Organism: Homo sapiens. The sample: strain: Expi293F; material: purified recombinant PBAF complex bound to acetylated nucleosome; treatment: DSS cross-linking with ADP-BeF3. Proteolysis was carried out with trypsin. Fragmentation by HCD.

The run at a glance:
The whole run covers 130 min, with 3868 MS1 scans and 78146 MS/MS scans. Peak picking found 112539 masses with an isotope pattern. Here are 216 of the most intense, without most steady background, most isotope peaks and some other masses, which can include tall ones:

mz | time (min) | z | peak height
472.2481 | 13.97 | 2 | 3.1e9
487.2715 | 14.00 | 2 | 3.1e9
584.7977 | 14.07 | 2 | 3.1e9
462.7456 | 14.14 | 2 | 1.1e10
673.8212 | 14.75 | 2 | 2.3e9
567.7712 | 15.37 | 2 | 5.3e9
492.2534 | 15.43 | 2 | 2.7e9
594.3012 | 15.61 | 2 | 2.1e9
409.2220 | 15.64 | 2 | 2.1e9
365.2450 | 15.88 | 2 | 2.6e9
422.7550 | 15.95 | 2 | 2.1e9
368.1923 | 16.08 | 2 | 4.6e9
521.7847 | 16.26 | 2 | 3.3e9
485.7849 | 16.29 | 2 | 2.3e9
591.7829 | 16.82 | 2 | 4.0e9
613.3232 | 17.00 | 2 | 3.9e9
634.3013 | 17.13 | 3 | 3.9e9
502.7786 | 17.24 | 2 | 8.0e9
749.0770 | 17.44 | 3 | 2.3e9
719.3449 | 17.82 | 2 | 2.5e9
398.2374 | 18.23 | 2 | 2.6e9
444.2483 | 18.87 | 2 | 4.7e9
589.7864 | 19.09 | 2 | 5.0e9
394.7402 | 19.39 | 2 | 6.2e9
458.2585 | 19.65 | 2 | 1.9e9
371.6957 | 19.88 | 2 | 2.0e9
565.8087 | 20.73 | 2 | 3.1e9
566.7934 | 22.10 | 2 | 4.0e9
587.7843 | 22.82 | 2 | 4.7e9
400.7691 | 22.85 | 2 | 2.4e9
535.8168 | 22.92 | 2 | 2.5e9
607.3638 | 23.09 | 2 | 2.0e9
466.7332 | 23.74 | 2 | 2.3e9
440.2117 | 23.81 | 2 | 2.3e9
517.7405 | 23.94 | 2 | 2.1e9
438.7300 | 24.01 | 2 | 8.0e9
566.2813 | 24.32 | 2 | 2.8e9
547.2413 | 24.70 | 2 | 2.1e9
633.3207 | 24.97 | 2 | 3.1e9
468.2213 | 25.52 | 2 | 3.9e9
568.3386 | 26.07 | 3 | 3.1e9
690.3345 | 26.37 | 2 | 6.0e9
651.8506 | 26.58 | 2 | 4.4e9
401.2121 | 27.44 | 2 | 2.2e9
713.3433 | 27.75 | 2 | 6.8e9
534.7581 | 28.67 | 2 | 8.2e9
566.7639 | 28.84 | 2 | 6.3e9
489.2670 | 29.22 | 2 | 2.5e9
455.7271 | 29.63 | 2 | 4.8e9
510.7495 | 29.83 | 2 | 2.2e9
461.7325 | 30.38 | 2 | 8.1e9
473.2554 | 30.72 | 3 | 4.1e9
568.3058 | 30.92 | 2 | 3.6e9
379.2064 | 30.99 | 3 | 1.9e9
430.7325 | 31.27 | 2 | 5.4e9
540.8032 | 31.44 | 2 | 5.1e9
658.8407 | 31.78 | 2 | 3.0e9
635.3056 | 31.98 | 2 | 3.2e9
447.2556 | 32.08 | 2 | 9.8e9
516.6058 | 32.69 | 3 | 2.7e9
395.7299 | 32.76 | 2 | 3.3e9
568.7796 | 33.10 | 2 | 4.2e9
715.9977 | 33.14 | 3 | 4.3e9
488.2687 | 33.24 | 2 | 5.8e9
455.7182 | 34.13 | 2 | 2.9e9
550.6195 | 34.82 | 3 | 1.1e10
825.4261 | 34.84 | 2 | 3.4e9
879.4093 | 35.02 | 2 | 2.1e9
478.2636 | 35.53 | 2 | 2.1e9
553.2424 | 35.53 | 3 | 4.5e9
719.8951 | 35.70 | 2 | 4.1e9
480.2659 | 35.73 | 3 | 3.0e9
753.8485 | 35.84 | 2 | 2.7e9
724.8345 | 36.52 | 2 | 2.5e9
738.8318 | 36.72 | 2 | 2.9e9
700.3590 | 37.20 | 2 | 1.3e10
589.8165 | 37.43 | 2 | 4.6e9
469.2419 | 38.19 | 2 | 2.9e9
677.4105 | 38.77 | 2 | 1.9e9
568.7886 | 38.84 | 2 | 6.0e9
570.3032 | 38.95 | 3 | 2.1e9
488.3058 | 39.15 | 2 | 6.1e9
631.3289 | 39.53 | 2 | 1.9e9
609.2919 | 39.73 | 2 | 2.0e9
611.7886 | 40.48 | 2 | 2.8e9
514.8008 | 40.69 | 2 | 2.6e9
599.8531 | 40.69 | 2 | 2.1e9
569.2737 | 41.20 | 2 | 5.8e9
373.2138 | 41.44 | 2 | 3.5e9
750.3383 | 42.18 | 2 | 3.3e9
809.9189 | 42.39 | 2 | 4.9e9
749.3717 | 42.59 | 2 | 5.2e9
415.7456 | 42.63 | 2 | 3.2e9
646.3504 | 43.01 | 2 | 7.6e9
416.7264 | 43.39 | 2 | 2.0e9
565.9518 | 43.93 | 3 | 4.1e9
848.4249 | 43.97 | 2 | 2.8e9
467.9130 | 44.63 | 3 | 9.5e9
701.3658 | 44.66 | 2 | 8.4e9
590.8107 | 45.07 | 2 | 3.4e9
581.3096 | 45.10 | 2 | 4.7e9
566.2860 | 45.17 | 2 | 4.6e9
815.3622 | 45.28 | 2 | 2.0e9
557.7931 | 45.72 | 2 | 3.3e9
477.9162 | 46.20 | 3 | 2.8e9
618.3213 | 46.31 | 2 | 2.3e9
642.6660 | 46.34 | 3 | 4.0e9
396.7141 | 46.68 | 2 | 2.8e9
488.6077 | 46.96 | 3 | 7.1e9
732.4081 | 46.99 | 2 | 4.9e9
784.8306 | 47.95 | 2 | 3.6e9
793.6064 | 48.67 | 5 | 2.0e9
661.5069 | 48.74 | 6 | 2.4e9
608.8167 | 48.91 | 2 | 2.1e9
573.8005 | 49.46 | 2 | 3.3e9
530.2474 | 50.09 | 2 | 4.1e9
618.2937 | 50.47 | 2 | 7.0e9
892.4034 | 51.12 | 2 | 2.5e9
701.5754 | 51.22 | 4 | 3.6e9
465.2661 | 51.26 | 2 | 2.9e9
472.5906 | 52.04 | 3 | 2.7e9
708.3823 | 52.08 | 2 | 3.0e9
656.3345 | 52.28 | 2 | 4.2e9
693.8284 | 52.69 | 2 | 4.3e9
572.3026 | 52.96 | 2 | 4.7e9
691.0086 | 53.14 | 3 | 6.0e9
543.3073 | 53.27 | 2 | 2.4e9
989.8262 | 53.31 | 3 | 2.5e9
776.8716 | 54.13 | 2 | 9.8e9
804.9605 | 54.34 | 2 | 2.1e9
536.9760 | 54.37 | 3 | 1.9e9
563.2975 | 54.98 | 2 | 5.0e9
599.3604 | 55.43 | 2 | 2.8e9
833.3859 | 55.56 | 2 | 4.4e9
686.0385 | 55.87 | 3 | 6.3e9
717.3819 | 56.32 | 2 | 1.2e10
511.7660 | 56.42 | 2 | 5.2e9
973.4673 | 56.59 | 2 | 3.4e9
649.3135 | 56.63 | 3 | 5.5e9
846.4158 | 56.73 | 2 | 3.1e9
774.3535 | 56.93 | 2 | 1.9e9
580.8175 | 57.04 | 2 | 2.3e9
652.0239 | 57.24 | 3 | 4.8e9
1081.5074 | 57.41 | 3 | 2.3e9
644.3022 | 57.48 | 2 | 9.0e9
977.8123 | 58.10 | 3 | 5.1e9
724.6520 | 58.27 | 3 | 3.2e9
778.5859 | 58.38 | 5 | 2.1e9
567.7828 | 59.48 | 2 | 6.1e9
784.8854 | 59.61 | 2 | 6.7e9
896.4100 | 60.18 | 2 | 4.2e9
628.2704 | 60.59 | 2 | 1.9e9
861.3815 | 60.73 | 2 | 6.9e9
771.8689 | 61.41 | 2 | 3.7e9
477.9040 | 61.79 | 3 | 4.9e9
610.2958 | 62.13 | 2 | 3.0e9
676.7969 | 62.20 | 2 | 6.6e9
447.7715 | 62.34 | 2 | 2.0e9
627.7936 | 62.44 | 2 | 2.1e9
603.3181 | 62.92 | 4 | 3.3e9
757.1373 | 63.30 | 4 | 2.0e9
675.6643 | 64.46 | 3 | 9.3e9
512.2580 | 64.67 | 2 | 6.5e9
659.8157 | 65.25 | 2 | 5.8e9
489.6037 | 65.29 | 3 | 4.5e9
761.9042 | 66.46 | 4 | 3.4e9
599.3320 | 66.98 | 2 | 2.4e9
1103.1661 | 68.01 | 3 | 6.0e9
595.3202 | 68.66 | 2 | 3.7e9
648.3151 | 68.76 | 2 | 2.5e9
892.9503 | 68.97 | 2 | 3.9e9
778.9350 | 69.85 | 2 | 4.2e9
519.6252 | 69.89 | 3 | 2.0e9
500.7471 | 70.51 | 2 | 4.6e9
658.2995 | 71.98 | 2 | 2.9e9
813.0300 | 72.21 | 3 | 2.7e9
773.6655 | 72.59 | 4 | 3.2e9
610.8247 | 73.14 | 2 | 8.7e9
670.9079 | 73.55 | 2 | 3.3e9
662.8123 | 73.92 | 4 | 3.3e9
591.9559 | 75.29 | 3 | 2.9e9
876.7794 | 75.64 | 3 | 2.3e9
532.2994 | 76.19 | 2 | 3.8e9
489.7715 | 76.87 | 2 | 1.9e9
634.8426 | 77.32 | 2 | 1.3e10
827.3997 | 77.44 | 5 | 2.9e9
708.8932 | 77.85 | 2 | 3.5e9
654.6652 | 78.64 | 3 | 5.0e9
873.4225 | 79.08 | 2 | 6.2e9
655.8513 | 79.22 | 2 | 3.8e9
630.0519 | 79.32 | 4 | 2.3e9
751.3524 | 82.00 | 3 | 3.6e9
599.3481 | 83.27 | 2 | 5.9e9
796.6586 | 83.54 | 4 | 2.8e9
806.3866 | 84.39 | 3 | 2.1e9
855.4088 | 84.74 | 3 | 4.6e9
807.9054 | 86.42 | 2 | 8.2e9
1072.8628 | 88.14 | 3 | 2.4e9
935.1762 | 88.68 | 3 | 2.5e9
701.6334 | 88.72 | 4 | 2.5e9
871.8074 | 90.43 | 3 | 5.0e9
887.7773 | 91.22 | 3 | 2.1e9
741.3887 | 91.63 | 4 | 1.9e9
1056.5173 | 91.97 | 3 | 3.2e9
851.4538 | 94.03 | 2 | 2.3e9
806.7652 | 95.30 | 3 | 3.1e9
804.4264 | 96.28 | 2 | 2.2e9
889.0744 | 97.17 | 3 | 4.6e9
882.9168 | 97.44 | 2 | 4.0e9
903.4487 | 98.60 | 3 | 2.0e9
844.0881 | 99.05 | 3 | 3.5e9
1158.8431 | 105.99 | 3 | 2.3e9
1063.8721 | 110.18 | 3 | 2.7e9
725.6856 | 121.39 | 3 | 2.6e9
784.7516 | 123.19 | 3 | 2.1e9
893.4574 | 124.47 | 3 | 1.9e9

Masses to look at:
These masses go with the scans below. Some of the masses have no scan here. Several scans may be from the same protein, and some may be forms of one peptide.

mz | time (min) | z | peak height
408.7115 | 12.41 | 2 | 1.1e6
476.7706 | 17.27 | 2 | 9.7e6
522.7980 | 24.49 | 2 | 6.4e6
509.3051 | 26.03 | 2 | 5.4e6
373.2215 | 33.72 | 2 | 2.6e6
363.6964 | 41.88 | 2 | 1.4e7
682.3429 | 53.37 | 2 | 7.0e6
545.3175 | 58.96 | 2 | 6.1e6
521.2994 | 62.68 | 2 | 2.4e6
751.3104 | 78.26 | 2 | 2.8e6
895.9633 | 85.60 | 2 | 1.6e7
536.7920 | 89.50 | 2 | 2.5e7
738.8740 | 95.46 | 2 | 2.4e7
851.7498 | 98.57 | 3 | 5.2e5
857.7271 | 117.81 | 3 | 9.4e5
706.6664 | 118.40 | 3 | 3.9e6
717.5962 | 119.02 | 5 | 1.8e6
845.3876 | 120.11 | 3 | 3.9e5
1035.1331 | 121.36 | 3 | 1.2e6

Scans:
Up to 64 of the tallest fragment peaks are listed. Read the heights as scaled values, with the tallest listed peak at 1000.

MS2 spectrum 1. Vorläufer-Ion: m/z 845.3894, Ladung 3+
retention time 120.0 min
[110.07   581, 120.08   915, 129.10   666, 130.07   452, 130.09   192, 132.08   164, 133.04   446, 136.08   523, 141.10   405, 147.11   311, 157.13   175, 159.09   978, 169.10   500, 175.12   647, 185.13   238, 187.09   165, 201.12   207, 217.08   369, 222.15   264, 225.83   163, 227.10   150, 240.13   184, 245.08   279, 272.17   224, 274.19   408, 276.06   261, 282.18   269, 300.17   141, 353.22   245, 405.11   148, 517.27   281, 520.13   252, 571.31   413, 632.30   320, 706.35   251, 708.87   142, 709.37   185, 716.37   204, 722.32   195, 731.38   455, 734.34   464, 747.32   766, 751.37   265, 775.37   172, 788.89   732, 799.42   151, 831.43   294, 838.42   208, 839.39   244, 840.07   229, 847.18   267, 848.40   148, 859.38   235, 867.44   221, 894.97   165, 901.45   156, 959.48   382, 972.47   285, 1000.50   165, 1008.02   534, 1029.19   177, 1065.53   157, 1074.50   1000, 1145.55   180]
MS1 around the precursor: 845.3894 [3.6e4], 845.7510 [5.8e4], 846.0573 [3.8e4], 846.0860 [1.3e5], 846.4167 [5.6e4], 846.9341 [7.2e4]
Ion assignments:
175.12	y1 +R
722.32	y6
859.38	y7 +H
972.47	y8 +L
775.37	y13 2+
867.44	y15 2+ +AL
959.48	y17 2+ +AL
1008.02	y18 2+ +P
1065.53	y19 2+ +D
1145.55	y20 2+ +C(cam)
245.08	b2 +N(deam)E
405.11	b3 +C(cam)
520.13	b4 +D
217.08	a2
839.39	precursor-H2O 3+
282.18	int PAL
353.22	int PALA
110.07	immonium H
133.04	immonium C(cam)
136.08	immonium Y
Best hit: N(deam)EC(cam)DPALALLSDYVLHNSNTMR 90%
From: 26S proteasome non-ATPase regulatory subunit 2 (PSMD2, Q13200)

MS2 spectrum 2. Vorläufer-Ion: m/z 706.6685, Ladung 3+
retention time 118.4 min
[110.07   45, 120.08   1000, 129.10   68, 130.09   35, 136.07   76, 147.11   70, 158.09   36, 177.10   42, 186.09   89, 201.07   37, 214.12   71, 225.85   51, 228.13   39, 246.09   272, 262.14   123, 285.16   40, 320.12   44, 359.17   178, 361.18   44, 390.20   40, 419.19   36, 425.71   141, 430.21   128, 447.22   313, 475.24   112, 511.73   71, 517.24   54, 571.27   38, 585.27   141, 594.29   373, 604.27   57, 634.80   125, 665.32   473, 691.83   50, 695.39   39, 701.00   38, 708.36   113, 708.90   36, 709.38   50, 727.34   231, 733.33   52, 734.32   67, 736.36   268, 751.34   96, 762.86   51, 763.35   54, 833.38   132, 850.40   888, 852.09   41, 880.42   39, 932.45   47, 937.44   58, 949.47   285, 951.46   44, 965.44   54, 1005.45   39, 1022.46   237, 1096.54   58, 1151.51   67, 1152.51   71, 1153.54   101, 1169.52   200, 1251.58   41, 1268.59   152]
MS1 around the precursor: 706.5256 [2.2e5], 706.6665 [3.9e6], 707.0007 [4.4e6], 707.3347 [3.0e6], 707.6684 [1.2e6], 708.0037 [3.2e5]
Ion assignments:
147.11	y1 +K
390.20	y3 +QD
447.22	y4 +G
594.29	y5 +F
665.32	y6 +A
736.36	y7 +A
425.71	y8 2+ +N
949.47	y9 +V
475.24	y9 2+
1096.54	y10 +F
634.80	y12 2+ +N(deam)G
880.42	y17 2+
246.09	b2 +MN
359.17	b3 +L
430.21	b4 +A
517.24	b5 +S
604.27	b6 +S
751.34	b7 +F
850.40	b8 +V
965.44	b9 +N(deam)
1022.46	b10 +G
1169.52	b11 +F
1268.59	b12 +V
129.10	y1-H2O
130.09	y1-NH3
932.45	y9-NH3
733.33	b7-H2O
833.38	b8-NH3
1151.51	b11-H2O
1152.51	b11-NH3
1251.58	b12-NH3
937.44	a9
158.09	int NA-CO
186.09	int NA
214.12	int VN
228.13	int NL
285.16	int VNA
320.12	int N(deam)GF
361.18	int FVN
419.19	int FVN(deam)G
120.08	immonium F
Best hit: MNLASSFVN(deam)GFVNAAFGQDK 98%
From: 26S proteasome non-ATPase regulatory subunit 2 (PSMD2, Q13200)

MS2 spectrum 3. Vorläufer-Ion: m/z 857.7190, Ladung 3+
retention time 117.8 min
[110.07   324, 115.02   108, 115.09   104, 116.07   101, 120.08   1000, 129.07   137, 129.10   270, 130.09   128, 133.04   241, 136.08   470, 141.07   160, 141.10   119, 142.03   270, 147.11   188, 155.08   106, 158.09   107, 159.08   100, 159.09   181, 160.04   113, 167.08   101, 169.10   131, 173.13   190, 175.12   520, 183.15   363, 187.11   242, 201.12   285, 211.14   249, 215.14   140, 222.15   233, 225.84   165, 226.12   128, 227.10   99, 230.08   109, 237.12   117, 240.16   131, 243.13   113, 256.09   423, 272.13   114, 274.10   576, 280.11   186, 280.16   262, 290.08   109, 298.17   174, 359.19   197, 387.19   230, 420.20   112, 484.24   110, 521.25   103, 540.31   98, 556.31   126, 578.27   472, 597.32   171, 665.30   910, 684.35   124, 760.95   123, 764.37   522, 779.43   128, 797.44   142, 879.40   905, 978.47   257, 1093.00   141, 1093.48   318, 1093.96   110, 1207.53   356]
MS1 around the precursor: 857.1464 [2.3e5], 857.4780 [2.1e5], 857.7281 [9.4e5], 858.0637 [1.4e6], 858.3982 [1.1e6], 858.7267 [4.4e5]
Ion assignments:
175.12	y1 +R
420.20	y3 +MN
521.25	y4 +T
578.27	y5 +G
665.30	y6 +S
764.37	y7 +V
879.40	y8 +D
978.47	y9 +V
1093.48	y10 +D
1207.53	y11 +N
1093.00	y19 2+
159.08	b2 +AS
274.10	b3 +D
387.19	b4 +L
484.24	b5 +P
597.32	b6 +L
684.35	b7 +S
797.44	b8 +I
158.09	y1-NH3
272.13	y2-NH3
141.07	b2-H2O
256.09	b3-H2O
779.43	b8-H2O
359.19	a4
169.10	int VS-H2O
173.13	int LS-CO
183.15	int LP-CO
187.11	int VS
201.12	int LS
211.14	int LP
215.14	int IE-CO
230.08	int ND
243.13	int IE
280.16	int PLS-H2O
290.08	int EC(cam)
298.17	int PLS
120.08	immonium F
133.04	immonium C(cam)
Best hit: ASDLPLSIEC(cam)FMNDVDVSGTMNR 99%
From: Heat shock 70 kDa protein 4 (HSPA4, P34932)

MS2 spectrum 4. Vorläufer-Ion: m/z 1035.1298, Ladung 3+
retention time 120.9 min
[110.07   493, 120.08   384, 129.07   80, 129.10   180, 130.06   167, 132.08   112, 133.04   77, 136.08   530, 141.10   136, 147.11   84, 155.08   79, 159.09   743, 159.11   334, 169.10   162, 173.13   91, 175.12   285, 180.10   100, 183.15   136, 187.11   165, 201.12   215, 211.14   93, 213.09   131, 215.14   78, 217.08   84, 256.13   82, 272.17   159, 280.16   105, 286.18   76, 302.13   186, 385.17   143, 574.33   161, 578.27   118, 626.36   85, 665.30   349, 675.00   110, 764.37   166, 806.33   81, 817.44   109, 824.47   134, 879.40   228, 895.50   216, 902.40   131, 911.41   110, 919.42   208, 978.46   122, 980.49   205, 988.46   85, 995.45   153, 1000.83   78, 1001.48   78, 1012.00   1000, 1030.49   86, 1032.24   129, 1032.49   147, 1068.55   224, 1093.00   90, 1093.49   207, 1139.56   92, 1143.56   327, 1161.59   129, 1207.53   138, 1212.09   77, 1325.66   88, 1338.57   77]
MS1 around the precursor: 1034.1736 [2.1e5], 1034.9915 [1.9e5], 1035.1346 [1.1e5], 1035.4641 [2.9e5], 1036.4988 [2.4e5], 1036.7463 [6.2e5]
Relative to scan 3, this peptide measures about 532.23 Da heavier. Shared peaks include that scan's y1, y5, y6, y7, y8, y9, y10 and y11. Moved by the same mass: scan 3's b3 to 806.33 (b8 here), b4 to 919.42 (b9 here).
Ion assignments:
175.12	y1 +R
578.27	y5
665.30	y6 +S
764.37	y7 +V
879.40	y8 +D
978.46	y9 +V
1093.49	y10 +D
1207.53	y11 +N
1338.57	y12 +M
806.33	b8
919.42	b9 +L
902.40	b9-NH3
302.13	int DVS
120.08	immonium F
133.04	immonium C(cam)
Best hit: LM(ox)SANASDLPLSIEC(cam)FMNDVDVSGTMNR 90%
From: Heat shock 70 kDa protein 4 (HSPA4, P34932)

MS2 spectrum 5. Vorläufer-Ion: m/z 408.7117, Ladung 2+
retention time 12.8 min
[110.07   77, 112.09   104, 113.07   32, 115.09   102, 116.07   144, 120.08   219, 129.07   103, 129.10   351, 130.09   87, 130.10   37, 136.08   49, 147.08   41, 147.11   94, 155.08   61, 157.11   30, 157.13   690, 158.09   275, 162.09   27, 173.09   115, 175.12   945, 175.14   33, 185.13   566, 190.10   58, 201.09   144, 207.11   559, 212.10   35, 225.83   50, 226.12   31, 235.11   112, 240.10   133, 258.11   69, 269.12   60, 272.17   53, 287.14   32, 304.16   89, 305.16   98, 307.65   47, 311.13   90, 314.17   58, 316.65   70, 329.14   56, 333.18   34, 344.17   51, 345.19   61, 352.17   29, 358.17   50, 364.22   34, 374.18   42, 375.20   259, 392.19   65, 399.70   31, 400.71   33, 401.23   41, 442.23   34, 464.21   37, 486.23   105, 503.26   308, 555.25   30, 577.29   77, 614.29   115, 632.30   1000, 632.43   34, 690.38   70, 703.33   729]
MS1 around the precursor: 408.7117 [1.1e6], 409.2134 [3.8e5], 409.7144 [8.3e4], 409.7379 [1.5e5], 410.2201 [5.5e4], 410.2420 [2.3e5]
Ion assignments:
175.12	y1 +R
304.16	y2 +E
375.20	y3 +A
503.26	y4 +Q
632.30	y5 +E
316.65	y5 2+
703.33	y6 +A
352.17	y6 2+
185.13	b2 +LA
314.17	b3 +E
442.23	b4 +Q
157.11	y1-H2O
158.09	y1-NH3
287.14	y2-NH3
358.17	y3-NH3
486.23	y4-NH3
614.29	y5-H2O
307.65	y5-H2O 2+
157.13	a2
399.70	precursor-H2O 2+
173.09	int AE-CO
201.09	int AE
240.10	int EQ-H2O
258.11	int EQ
311.13	int AEQ-H2O
329.14	int AEQ
112.09	immonium R-NH3
Best hit: LAEQAER 90%
From: 14-3-3 protein epsilon (YWHAE, P62258) (or a close relative)

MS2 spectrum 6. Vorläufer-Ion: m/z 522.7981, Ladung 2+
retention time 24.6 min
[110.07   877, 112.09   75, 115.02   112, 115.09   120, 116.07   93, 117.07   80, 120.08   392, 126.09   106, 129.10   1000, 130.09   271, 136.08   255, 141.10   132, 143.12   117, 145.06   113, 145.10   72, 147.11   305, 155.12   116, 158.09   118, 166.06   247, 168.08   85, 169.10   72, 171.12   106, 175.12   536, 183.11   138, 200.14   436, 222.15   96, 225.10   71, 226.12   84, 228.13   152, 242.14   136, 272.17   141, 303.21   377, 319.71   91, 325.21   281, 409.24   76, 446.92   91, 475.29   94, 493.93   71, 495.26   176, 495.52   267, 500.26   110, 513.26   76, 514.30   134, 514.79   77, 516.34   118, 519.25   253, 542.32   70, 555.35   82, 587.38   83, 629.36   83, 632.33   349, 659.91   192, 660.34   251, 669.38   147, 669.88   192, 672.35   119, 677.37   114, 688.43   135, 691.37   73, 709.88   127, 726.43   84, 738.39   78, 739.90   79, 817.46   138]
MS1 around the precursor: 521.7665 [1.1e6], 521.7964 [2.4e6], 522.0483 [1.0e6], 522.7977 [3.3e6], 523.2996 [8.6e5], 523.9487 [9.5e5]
Ion assignments: nothing assigned
Best hit: unassigned

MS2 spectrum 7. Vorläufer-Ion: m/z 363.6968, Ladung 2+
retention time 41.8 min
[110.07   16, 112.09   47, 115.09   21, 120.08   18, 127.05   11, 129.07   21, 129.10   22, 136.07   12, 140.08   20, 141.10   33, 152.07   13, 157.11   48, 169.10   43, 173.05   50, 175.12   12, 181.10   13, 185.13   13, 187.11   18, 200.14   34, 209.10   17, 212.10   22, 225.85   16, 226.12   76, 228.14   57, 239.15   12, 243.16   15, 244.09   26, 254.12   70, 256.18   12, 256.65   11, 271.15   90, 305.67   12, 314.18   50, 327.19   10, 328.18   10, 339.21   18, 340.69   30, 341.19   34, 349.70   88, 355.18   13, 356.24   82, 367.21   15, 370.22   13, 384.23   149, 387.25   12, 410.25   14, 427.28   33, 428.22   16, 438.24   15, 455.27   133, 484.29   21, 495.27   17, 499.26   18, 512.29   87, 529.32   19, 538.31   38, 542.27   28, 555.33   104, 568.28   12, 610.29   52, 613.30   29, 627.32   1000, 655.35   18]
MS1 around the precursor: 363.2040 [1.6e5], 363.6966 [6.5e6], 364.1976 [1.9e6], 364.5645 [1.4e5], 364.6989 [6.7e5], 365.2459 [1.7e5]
Ion assignments:
428.22	y3 +H(cam)SK
499.26	y4 +A
655.35	y6 +GV
328.18	y6 2+
129.07	b2 +AG
129.10	y1-H2O
200.14	a3
355.18	precursor-NH3 2+
110.07	immonium H
Best hit: AGVAH(cam)SK 35%; AGVAHSK(cam) 5%
From: Mediator of RNA polymerase II transcription subunit 15 (MED15, Q96RN5), if the peptide is right

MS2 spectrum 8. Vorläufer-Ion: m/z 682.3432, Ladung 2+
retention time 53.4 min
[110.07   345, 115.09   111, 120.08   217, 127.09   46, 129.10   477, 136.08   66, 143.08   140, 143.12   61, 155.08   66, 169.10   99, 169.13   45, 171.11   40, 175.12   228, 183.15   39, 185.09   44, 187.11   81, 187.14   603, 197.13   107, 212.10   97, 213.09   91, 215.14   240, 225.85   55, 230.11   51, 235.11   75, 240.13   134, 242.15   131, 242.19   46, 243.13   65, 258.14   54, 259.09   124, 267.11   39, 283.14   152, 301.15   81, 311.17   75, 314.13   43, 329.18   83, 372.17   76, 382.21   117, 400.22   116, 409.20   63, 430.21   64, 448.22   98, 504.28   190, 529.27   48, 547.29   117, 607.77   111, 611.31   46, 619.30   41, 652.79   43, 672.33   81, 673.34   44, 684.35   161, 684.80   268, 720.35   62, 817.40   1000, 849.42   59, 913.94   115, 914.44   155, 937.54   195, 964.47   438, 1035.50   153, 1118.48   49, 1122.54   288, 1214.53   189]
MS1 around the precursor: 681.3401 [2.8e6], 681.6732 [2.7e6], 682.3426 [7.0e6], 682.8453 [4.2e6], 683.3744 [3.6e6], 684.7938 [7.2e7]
Ion assignments:
175.12	y1 +R
504.28	y4 +SLE
619.30	y5 +D
720.35	y6 +T
817.40	y7 +P
409.20	y7 2+
964.47	y8 +F
1035.50	y9 +A
1122.54	y10 +S
611.31	y11 2+ +V
143.08	b2 +AA
242.15	b3 +V
329.18	b4 +S
400.22	b5 +A
547.29	b6 +F
311.17	b4-H2O
382.21	b5-H2O
529.27	b6-H2O
115.09	a2
673.34	precursor-H2O 2+
143.12	int AV-CO
171.11	int AV
215.14	int LE-CO
240.13	int AVS-H2O
243.13	int LE
258.14	int AVS
314.13	int PTD
120.08	immonium F
Best hit: AAVSAFPTDSLER 99%
From: Insulin receptor substrate 4 (IRS4, O14654)

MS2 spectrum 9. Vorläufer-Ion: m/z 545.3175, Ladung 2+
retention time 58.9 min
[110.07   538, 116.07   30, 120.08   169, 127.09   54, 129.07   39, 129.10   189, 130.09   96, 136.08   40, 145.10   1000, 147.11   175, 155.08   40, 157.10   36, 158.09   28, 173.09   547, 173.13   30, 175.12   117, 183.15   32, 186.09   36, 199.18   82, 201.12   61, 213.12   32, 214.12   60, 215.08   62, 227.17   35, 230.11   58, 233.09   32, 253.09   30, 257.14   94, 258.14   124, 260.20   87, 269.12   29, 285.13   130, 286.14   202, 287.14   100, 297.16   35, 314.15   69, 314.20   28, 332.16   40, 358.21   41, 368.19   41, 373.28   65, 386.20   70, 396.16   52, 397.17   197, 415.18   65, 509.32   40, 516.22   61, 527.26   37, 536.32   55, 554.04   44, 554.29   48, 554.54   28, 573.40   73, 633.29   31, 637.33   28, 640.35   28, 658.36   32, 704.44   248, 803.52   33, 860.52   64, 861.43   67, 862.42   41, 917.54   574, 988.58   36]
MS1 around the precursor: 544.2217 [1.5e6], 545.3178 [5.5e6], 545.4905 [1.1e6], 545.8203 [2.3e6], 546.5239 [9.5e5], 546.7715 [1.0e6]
Ion assignments:
147.11	y1 +K
260.20	y2 +I
373.28	y3 +L
573.40	y5 +TV
704.44	y6 +M
860.52	y8 +GV
917.54	y9 +G
988.58	y10 +A
173.09	b2 +TA
230.11	b3 +G
287.14	b4 +G
386.20	b5 +V
129.10	y1-H2O
130.09	y1-NH3
155.08	b2-H2O
269.12	b4-H2O
368.19	b5-H2O
145.10	a2
358.21	a5
536.32	precursor-H2O 2+
129.07	int AG
157.10	int GV
173.13	int TV-CO
186.09	int AGG
199.18	int LI-CO
201.12	int TV
214.12	int GGV
215.08	int MT-H2O
227.17	int LI
233.09	int MT
314.15	int VMT-H2O
314.20	int TVL
332.16	int VMT
Best hit: TAGGVMTVLIK 99%
From: Heat shock cognate 71 kDa protein (HSPA8, P11142)

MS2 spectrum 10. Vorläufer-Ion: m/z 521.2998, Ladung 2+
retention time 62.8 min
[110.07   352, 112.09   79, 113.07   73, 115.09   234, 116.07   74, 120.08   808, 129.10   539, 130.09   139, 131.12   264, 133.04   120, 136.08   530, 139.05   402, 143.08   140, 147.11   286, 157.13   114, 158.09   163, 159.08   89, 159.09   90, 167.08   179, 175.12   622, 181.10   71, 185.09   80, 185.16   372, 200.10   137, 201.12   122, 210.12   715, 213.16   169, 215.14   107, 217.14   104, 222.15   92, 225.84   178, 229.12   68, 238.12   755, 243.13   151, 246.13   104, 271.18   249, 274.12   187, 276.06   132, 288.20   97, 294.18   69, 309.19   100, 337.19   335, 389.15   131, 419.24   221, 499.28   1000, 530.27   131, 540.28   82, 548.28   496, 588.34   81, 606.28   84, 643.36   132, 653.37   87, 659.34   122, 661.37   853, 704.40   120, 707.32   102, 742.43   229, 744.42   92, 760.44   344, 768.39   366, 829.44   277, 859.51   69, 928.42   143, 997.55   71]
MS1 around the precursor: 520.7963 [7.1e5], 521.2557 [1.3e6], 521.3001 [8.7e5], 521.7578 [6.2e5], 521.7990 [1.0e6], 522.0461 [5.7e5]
Ion assignments:
147.11	y1 +K
659.34	y5
829.44	y7 +GI
213.16	b2 +VL
129.10	y1-H2O
130.09	y1-NH3
185.16	a2
120.08	immonium F
136.08	immonium Y
Best hit: VLGIYTFTK 30%
From: E3 ubiquitin-protein ligase UBR4 (UBR4, Q5T4S7), if the peptide is right

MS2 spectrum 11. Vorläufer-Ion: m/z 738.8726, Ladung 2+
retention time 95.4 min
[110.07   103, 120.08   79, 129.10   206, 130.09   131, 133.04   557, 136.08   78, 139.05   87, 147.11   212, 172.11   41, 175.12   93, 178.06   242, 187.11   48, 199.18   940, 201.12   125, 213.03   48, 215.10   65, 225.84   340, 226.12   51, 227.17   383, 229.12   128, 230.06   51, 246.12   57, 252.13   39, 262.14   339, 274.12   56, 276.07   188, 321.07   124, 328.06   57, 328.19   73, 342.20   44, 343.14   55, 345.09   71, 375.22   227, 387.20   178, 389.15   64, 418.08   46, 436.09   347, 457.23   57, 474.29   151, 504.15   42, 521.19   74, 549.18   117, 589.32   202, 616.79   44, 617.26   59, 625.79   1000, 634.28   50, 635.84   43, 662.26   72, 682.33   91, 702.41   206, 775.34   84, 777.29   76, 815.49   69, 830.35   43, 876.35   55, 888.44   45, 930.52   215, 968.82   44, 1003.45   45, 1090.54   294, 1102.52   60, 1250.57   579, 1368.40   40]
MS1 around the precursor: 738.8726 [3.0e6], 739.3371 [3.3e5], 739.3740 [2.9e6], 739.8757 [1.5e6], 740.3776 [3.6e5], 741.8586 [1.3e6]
Ion assignments:
147.11	y1 +K
262.14	y2 +D
375.22	y3 +L
474.29	y4 +V
589.32	y5 +D
702.41	y6 +L
815.49	y7 +I
930.52	y8 +D
1090.54	y9 +C(cam)
1250.57	y10 +C(cam)
625.79	y10 2+
682.33	y11 2+ +I
227.17	b2 +LI
387.20	b3 +C(cam)
662.26	b5 +C(cam)D
775.34	b6 +I
888.44	b7 +L
1003.45	b8 +D
1102.52	b9 +V
129.10	y1-H2O
130.09	y1-NH3
616.79	y10-H2O 2+
199.18	a2
187.11	int DV-CO
201.12	int DI-CO
215.10	int DV
229.12	int DI
246.12	int IC(cam)-CO
274.12	int IC(cam)
276.07	int C(cam)D
321.07	int C(cam)C(cam)
328.19	int LDV
342.20	int DIL
389.15	int C(cam)DI
436.09	int C(cam)C(cam)D
457.23	int DILD
549.18	int IC(cam)C(cam)D
133.04	immonium C(cam)
Best hit: LIC(cam)C(cam)DILDVLDK 99%
From: 14-3-3 protein epsilon (YWHAE, P62258)

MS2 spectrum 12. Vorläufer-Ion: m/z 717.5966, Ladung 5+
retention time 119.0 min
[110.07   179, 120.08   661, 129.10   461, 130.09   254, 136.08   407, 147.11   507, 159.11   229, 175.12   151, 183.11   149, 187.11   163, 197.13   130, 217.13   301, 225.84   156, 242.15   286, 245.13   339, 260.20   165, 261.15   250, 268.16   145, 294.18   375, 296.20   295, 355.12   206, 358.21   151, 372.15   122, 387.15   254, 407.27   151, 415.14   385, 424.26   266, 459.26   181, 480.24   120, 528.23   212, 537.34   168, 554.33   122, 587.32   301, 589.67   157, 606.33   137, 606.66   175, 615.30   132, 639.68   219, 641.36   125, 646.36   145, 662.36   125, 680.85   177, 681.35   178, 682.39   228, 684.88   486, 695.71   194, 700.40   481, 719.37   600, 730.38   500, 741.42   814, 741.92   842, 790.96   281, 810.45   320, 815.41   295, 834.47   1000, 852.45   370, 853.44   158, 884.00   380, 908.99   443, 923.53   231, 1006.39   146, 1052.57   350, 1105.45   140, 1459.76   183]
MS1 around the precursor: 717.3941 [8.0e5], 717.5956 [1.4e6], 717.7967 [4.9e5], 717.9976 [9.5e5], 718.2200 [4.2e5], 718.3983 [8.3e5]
Ion assignments: nothing assigned
Best hit: unknown

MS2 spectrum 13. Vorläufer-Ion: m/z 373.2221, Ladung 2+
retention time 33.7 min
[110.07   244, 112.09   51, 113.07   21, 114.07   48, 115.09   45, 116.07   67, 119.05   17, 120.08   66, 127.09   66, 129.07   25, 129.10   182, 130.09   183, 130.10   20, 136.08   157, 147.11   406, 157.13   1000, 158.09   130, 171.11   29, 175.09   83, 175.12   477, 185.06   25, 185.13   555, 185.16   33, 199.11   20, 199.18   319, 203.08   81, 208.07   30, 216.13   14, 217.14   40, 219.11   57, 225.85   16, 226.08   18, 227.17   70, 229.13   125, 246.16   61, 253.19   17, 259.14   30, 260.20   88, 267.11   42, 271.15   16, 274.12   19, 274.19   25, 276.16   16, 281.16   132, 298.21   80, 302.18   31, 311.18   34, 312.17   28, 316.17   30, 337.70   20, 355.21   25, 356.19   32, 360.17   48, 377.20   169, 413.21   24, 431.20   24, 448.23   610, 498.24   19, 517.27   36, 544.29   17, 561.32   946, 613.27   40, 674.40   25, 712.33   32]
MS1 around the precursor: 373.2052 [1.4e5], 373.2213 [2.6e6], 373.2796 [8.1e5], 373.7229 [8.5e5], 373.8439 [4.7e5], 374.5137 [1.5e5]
Ion assignments:
175.12	y1 +R
246.16	y2 +A
377.20	y3 +M
448.23	y4 +A
561.32	y5 +L
281.16	y5 2+
674.40	y6 +L
337.70	y6 2+
185.13	b2 +AL
298.21	b3 +L
158.09	y1-NH3
229.13	y2-NH3
360.17	y3-NH3
431.20	y4-NH3
544.29	y5-NH3
157.13	a2
175.09	int AM-CO
199.18	int LL-CO
203.08	int AM
227.17	int LL
274.12	int AMA
316.17	int LAM
112.09	immonium R-NH3
Best hit: ALLAMAR 95%
From: AT-rich interactive domain-containing protein 1B (ARID1B, Q8NFD5)

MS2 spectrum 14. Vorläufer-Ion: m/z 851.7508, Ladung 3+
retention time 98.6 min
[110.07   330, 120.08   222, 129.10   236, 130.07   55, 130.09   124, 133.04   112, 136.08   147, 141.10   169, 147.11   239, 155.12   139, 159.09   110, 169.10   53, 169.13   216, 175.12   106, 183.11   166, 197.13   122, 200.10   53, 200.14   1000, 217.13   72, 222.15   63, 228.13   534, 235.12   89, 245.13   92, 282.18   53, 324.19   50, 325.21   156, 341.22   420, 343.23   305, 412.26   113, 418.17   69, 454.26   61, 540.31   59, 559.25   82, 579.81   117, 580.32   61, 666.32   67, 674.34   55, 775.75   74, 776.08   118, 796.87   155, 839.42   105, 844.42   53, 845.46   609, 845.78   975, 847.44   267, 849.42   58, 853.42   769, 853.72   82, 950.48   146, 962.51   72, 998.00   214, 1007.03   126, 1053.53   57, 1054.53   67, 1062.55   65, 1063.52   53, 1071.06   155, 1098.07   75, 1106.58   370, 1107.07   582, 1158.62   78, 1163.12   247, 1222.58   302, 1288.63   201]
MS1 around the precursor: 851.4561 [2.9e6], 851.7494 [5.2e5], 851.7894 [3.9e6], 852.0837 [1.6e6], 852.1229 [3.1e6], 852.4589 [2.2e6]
Ion assignments: nothing assigned
Best hit: unassigned

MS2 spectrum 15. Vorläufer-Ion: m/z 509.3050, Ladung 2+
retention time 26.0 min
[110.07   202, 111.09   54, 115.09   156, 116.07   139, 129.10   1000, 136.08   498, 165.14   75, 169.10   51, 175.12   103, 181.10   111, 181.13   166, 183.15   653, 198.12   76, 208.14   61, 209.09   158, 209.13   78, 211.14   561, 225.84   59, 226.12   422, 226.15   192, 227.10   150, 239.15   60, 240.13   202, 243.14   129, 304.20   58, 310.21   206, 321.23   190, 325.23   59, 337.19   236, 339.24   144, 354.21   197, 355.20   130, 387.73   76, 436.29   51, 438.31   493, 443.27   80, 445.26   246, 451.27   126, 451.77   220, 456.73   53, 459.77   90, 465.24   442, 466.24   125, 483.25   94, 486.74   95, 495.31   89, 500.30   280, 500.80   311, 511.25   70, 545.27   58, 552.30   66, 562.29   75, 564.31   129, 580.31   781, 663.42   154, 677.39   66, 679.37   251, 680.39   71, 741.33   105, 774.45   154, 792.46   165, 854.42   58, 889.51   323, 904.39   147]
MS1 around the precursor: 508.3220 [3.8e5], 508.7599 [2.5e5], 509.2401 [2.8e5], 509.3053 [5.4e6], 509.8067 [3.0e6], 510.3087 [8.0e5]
Ion assignments:
679.37	y6
792.46	y7 +I
889.51	y8 +P
445.26	y8 2+
226.15	b2 +KP
339.24	b3 +I
436.29	b4 +P
774.45	b7 +LE(-h2o)N
387.73	b7 2+
129.10	y1-H2O
226.12	y4-H2O 2+
564.31	y5-H2O
208.14	b2-H2O
209.13	b2-NH3
321.23	b3-H2O
500.30	precursor-H2O 2+
500.80	precursor-H2O 2+ isotope
Best hit: KPIPLE(-h2o)NPK 60%; KPIPLNE(-h2o)PK 25%
From: Nucleolar complex protein 3 homolog (NOC3L, Q8WTT2), if the peptide is right

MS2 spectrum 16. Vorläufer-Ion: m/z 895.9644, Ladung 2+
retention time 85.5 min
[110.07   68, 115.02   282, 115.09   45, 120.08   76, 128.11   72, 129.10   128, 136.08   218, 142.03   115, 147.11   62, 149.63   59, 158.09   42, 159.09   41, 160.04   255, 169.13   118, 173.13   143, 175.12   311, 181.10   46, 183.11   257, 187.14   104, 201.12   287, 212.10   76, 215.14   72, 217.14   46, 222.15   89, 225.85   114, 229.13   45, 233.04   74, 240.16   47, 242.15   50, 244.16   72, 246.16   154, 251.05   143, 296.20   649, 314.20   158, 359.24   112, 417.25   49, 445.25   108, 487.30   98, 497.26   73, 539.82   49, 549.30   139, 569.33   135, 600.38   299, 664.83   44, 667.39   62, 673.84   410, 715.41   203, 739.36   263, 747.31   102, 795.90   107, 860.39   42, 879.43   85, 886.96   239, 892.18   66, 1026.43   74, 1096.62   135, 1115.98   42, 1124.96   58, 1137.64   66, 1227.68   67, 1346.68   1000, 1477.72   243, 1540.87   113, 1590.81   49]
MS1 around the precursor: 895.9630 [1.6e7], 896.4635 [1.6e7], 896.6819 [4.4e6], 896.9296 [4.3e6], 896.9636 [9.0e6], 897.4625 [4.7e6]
Ion assignments: nothing assigned
Best hit: unknown

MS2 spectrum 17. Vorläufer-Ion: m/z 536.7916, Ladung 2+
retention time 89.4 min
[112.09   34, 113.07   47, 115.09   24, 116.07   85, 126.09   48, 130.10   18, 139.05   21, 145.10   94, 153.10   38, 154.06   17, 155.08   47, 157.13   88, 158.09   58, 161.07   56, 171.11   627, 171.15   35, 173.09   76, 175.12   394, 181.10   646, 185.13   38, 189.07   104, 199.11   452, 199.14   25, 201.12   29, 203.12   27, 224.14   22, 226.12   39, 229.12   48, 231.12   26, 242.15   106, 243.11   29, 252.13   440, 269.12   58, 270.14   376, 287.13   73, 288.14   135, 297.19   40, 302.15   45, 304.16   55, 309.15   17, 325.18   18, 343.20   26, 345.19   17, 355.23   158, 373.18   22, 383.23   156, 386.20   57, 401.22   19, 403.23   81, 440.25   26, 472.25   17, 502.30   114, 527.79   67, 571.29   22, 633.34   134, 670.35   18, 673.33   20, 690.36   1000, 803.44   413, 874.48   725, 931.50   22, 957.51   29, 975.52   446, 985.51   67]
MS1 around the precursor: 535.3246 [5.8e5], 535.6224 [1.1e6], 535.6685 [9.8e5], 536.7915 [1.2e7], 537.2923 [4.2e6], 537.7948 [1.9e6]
Ion assignments: nothing assigned
Best hit: unknown

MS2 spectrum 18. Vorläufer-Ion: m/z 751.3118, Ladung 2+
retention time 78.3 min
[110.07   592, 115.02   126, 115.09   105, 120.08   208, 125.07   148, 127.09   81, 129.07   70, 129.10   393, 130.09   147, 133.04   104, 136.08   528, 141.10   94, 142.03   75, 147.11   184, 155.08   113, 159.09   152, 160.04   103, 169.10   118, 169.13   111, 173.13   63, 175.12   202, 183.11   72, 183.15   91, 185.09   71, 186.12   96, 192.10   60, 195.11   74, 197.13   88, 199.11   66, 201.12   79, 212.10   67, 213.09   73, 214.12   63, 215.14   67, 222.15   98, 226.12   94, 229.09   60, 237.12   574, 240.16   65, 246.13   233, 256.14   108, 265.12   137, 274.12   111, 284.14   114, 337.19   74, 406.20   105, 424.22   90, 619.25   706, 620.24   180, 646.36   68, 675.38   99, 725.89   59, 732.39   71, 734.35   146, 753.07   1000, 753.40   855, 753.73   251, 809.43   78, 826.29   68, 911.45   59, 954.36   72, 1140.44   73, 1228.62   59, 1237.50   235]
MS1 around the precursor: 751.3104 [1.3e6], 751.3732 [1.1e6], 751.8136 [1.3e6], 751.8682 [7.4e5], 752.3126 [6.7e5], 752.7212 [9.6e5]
Ion assignments: nothing assigned
Best hit: no confident match

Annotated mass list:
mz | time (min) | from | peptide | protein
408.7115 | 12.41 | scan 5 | LAEQAER | YWHAE (or a close relative)
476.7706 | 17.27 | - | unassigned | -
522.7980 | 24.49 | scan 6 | unassigned | -
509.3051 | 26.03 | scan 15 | KPIPLE(-h2o)NPK (uncertain) | NOC3L, if the peptide is right
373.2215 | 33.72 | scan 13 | ALLAMAR | ARID1B
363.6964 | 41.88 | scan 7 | AGVAH(cam)SK (only a guess) | MED15, if the peptide is right
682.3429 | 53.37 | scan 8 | AAVSAFPTDSLER | IRS4
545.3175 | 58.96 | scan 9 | TAGGVMTVLIK | HSPA8
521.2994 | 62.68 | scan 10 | VLGIYTFTK (only a guess) | UBR4, if the peptide is right
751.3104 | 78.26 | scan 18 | unassigned | -
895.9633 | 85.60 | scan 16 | unassigned | -
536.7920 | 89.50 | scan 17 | unassigned | -
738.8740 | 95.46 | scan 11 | LIC(cam)C(cam)DILDVLDK | YWHAE
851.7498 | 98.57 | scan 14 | unassigned | -
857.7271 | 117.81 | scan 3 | ASDLPLSIEC(cam)FMNDVDVSGTMNR | HSPA4
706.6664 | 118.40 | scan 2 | MNLASSFVN(deam)GFVNAAFGQDK | PSMD2
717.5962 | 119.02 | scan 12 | unassigned | -
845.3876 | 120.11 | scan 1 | N(deam)EC(cam)DPALALLSDYVLHNSNTMR | PSMD2
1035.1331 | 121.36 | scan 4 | LM(ox)SANASDLPLSIEC(cam)FMNDVDVSGTMNR | HSPA4

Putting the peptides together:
- Scans 1 and 2: 2 peptides of 26S proteasome non-ATPase regulatory subunit 2 (PSMD2, Q13200). These scans cover residues 370-389 and 457-478 of its 908 residues.
- Scans 3 and 4: 2 peptides of Heat shock 70 kDa protein 4 (HSPA4, P34932). These scans cover residues 276-303 of its 840 residues.
- Scans 5 and 11: 2 peptides of 14-3-3 protein epsilon (YWHAE, P62258). These scans cover residues 13-19 and 95-106 of its 255 residues. 1 of the peptides could also come from a close relative.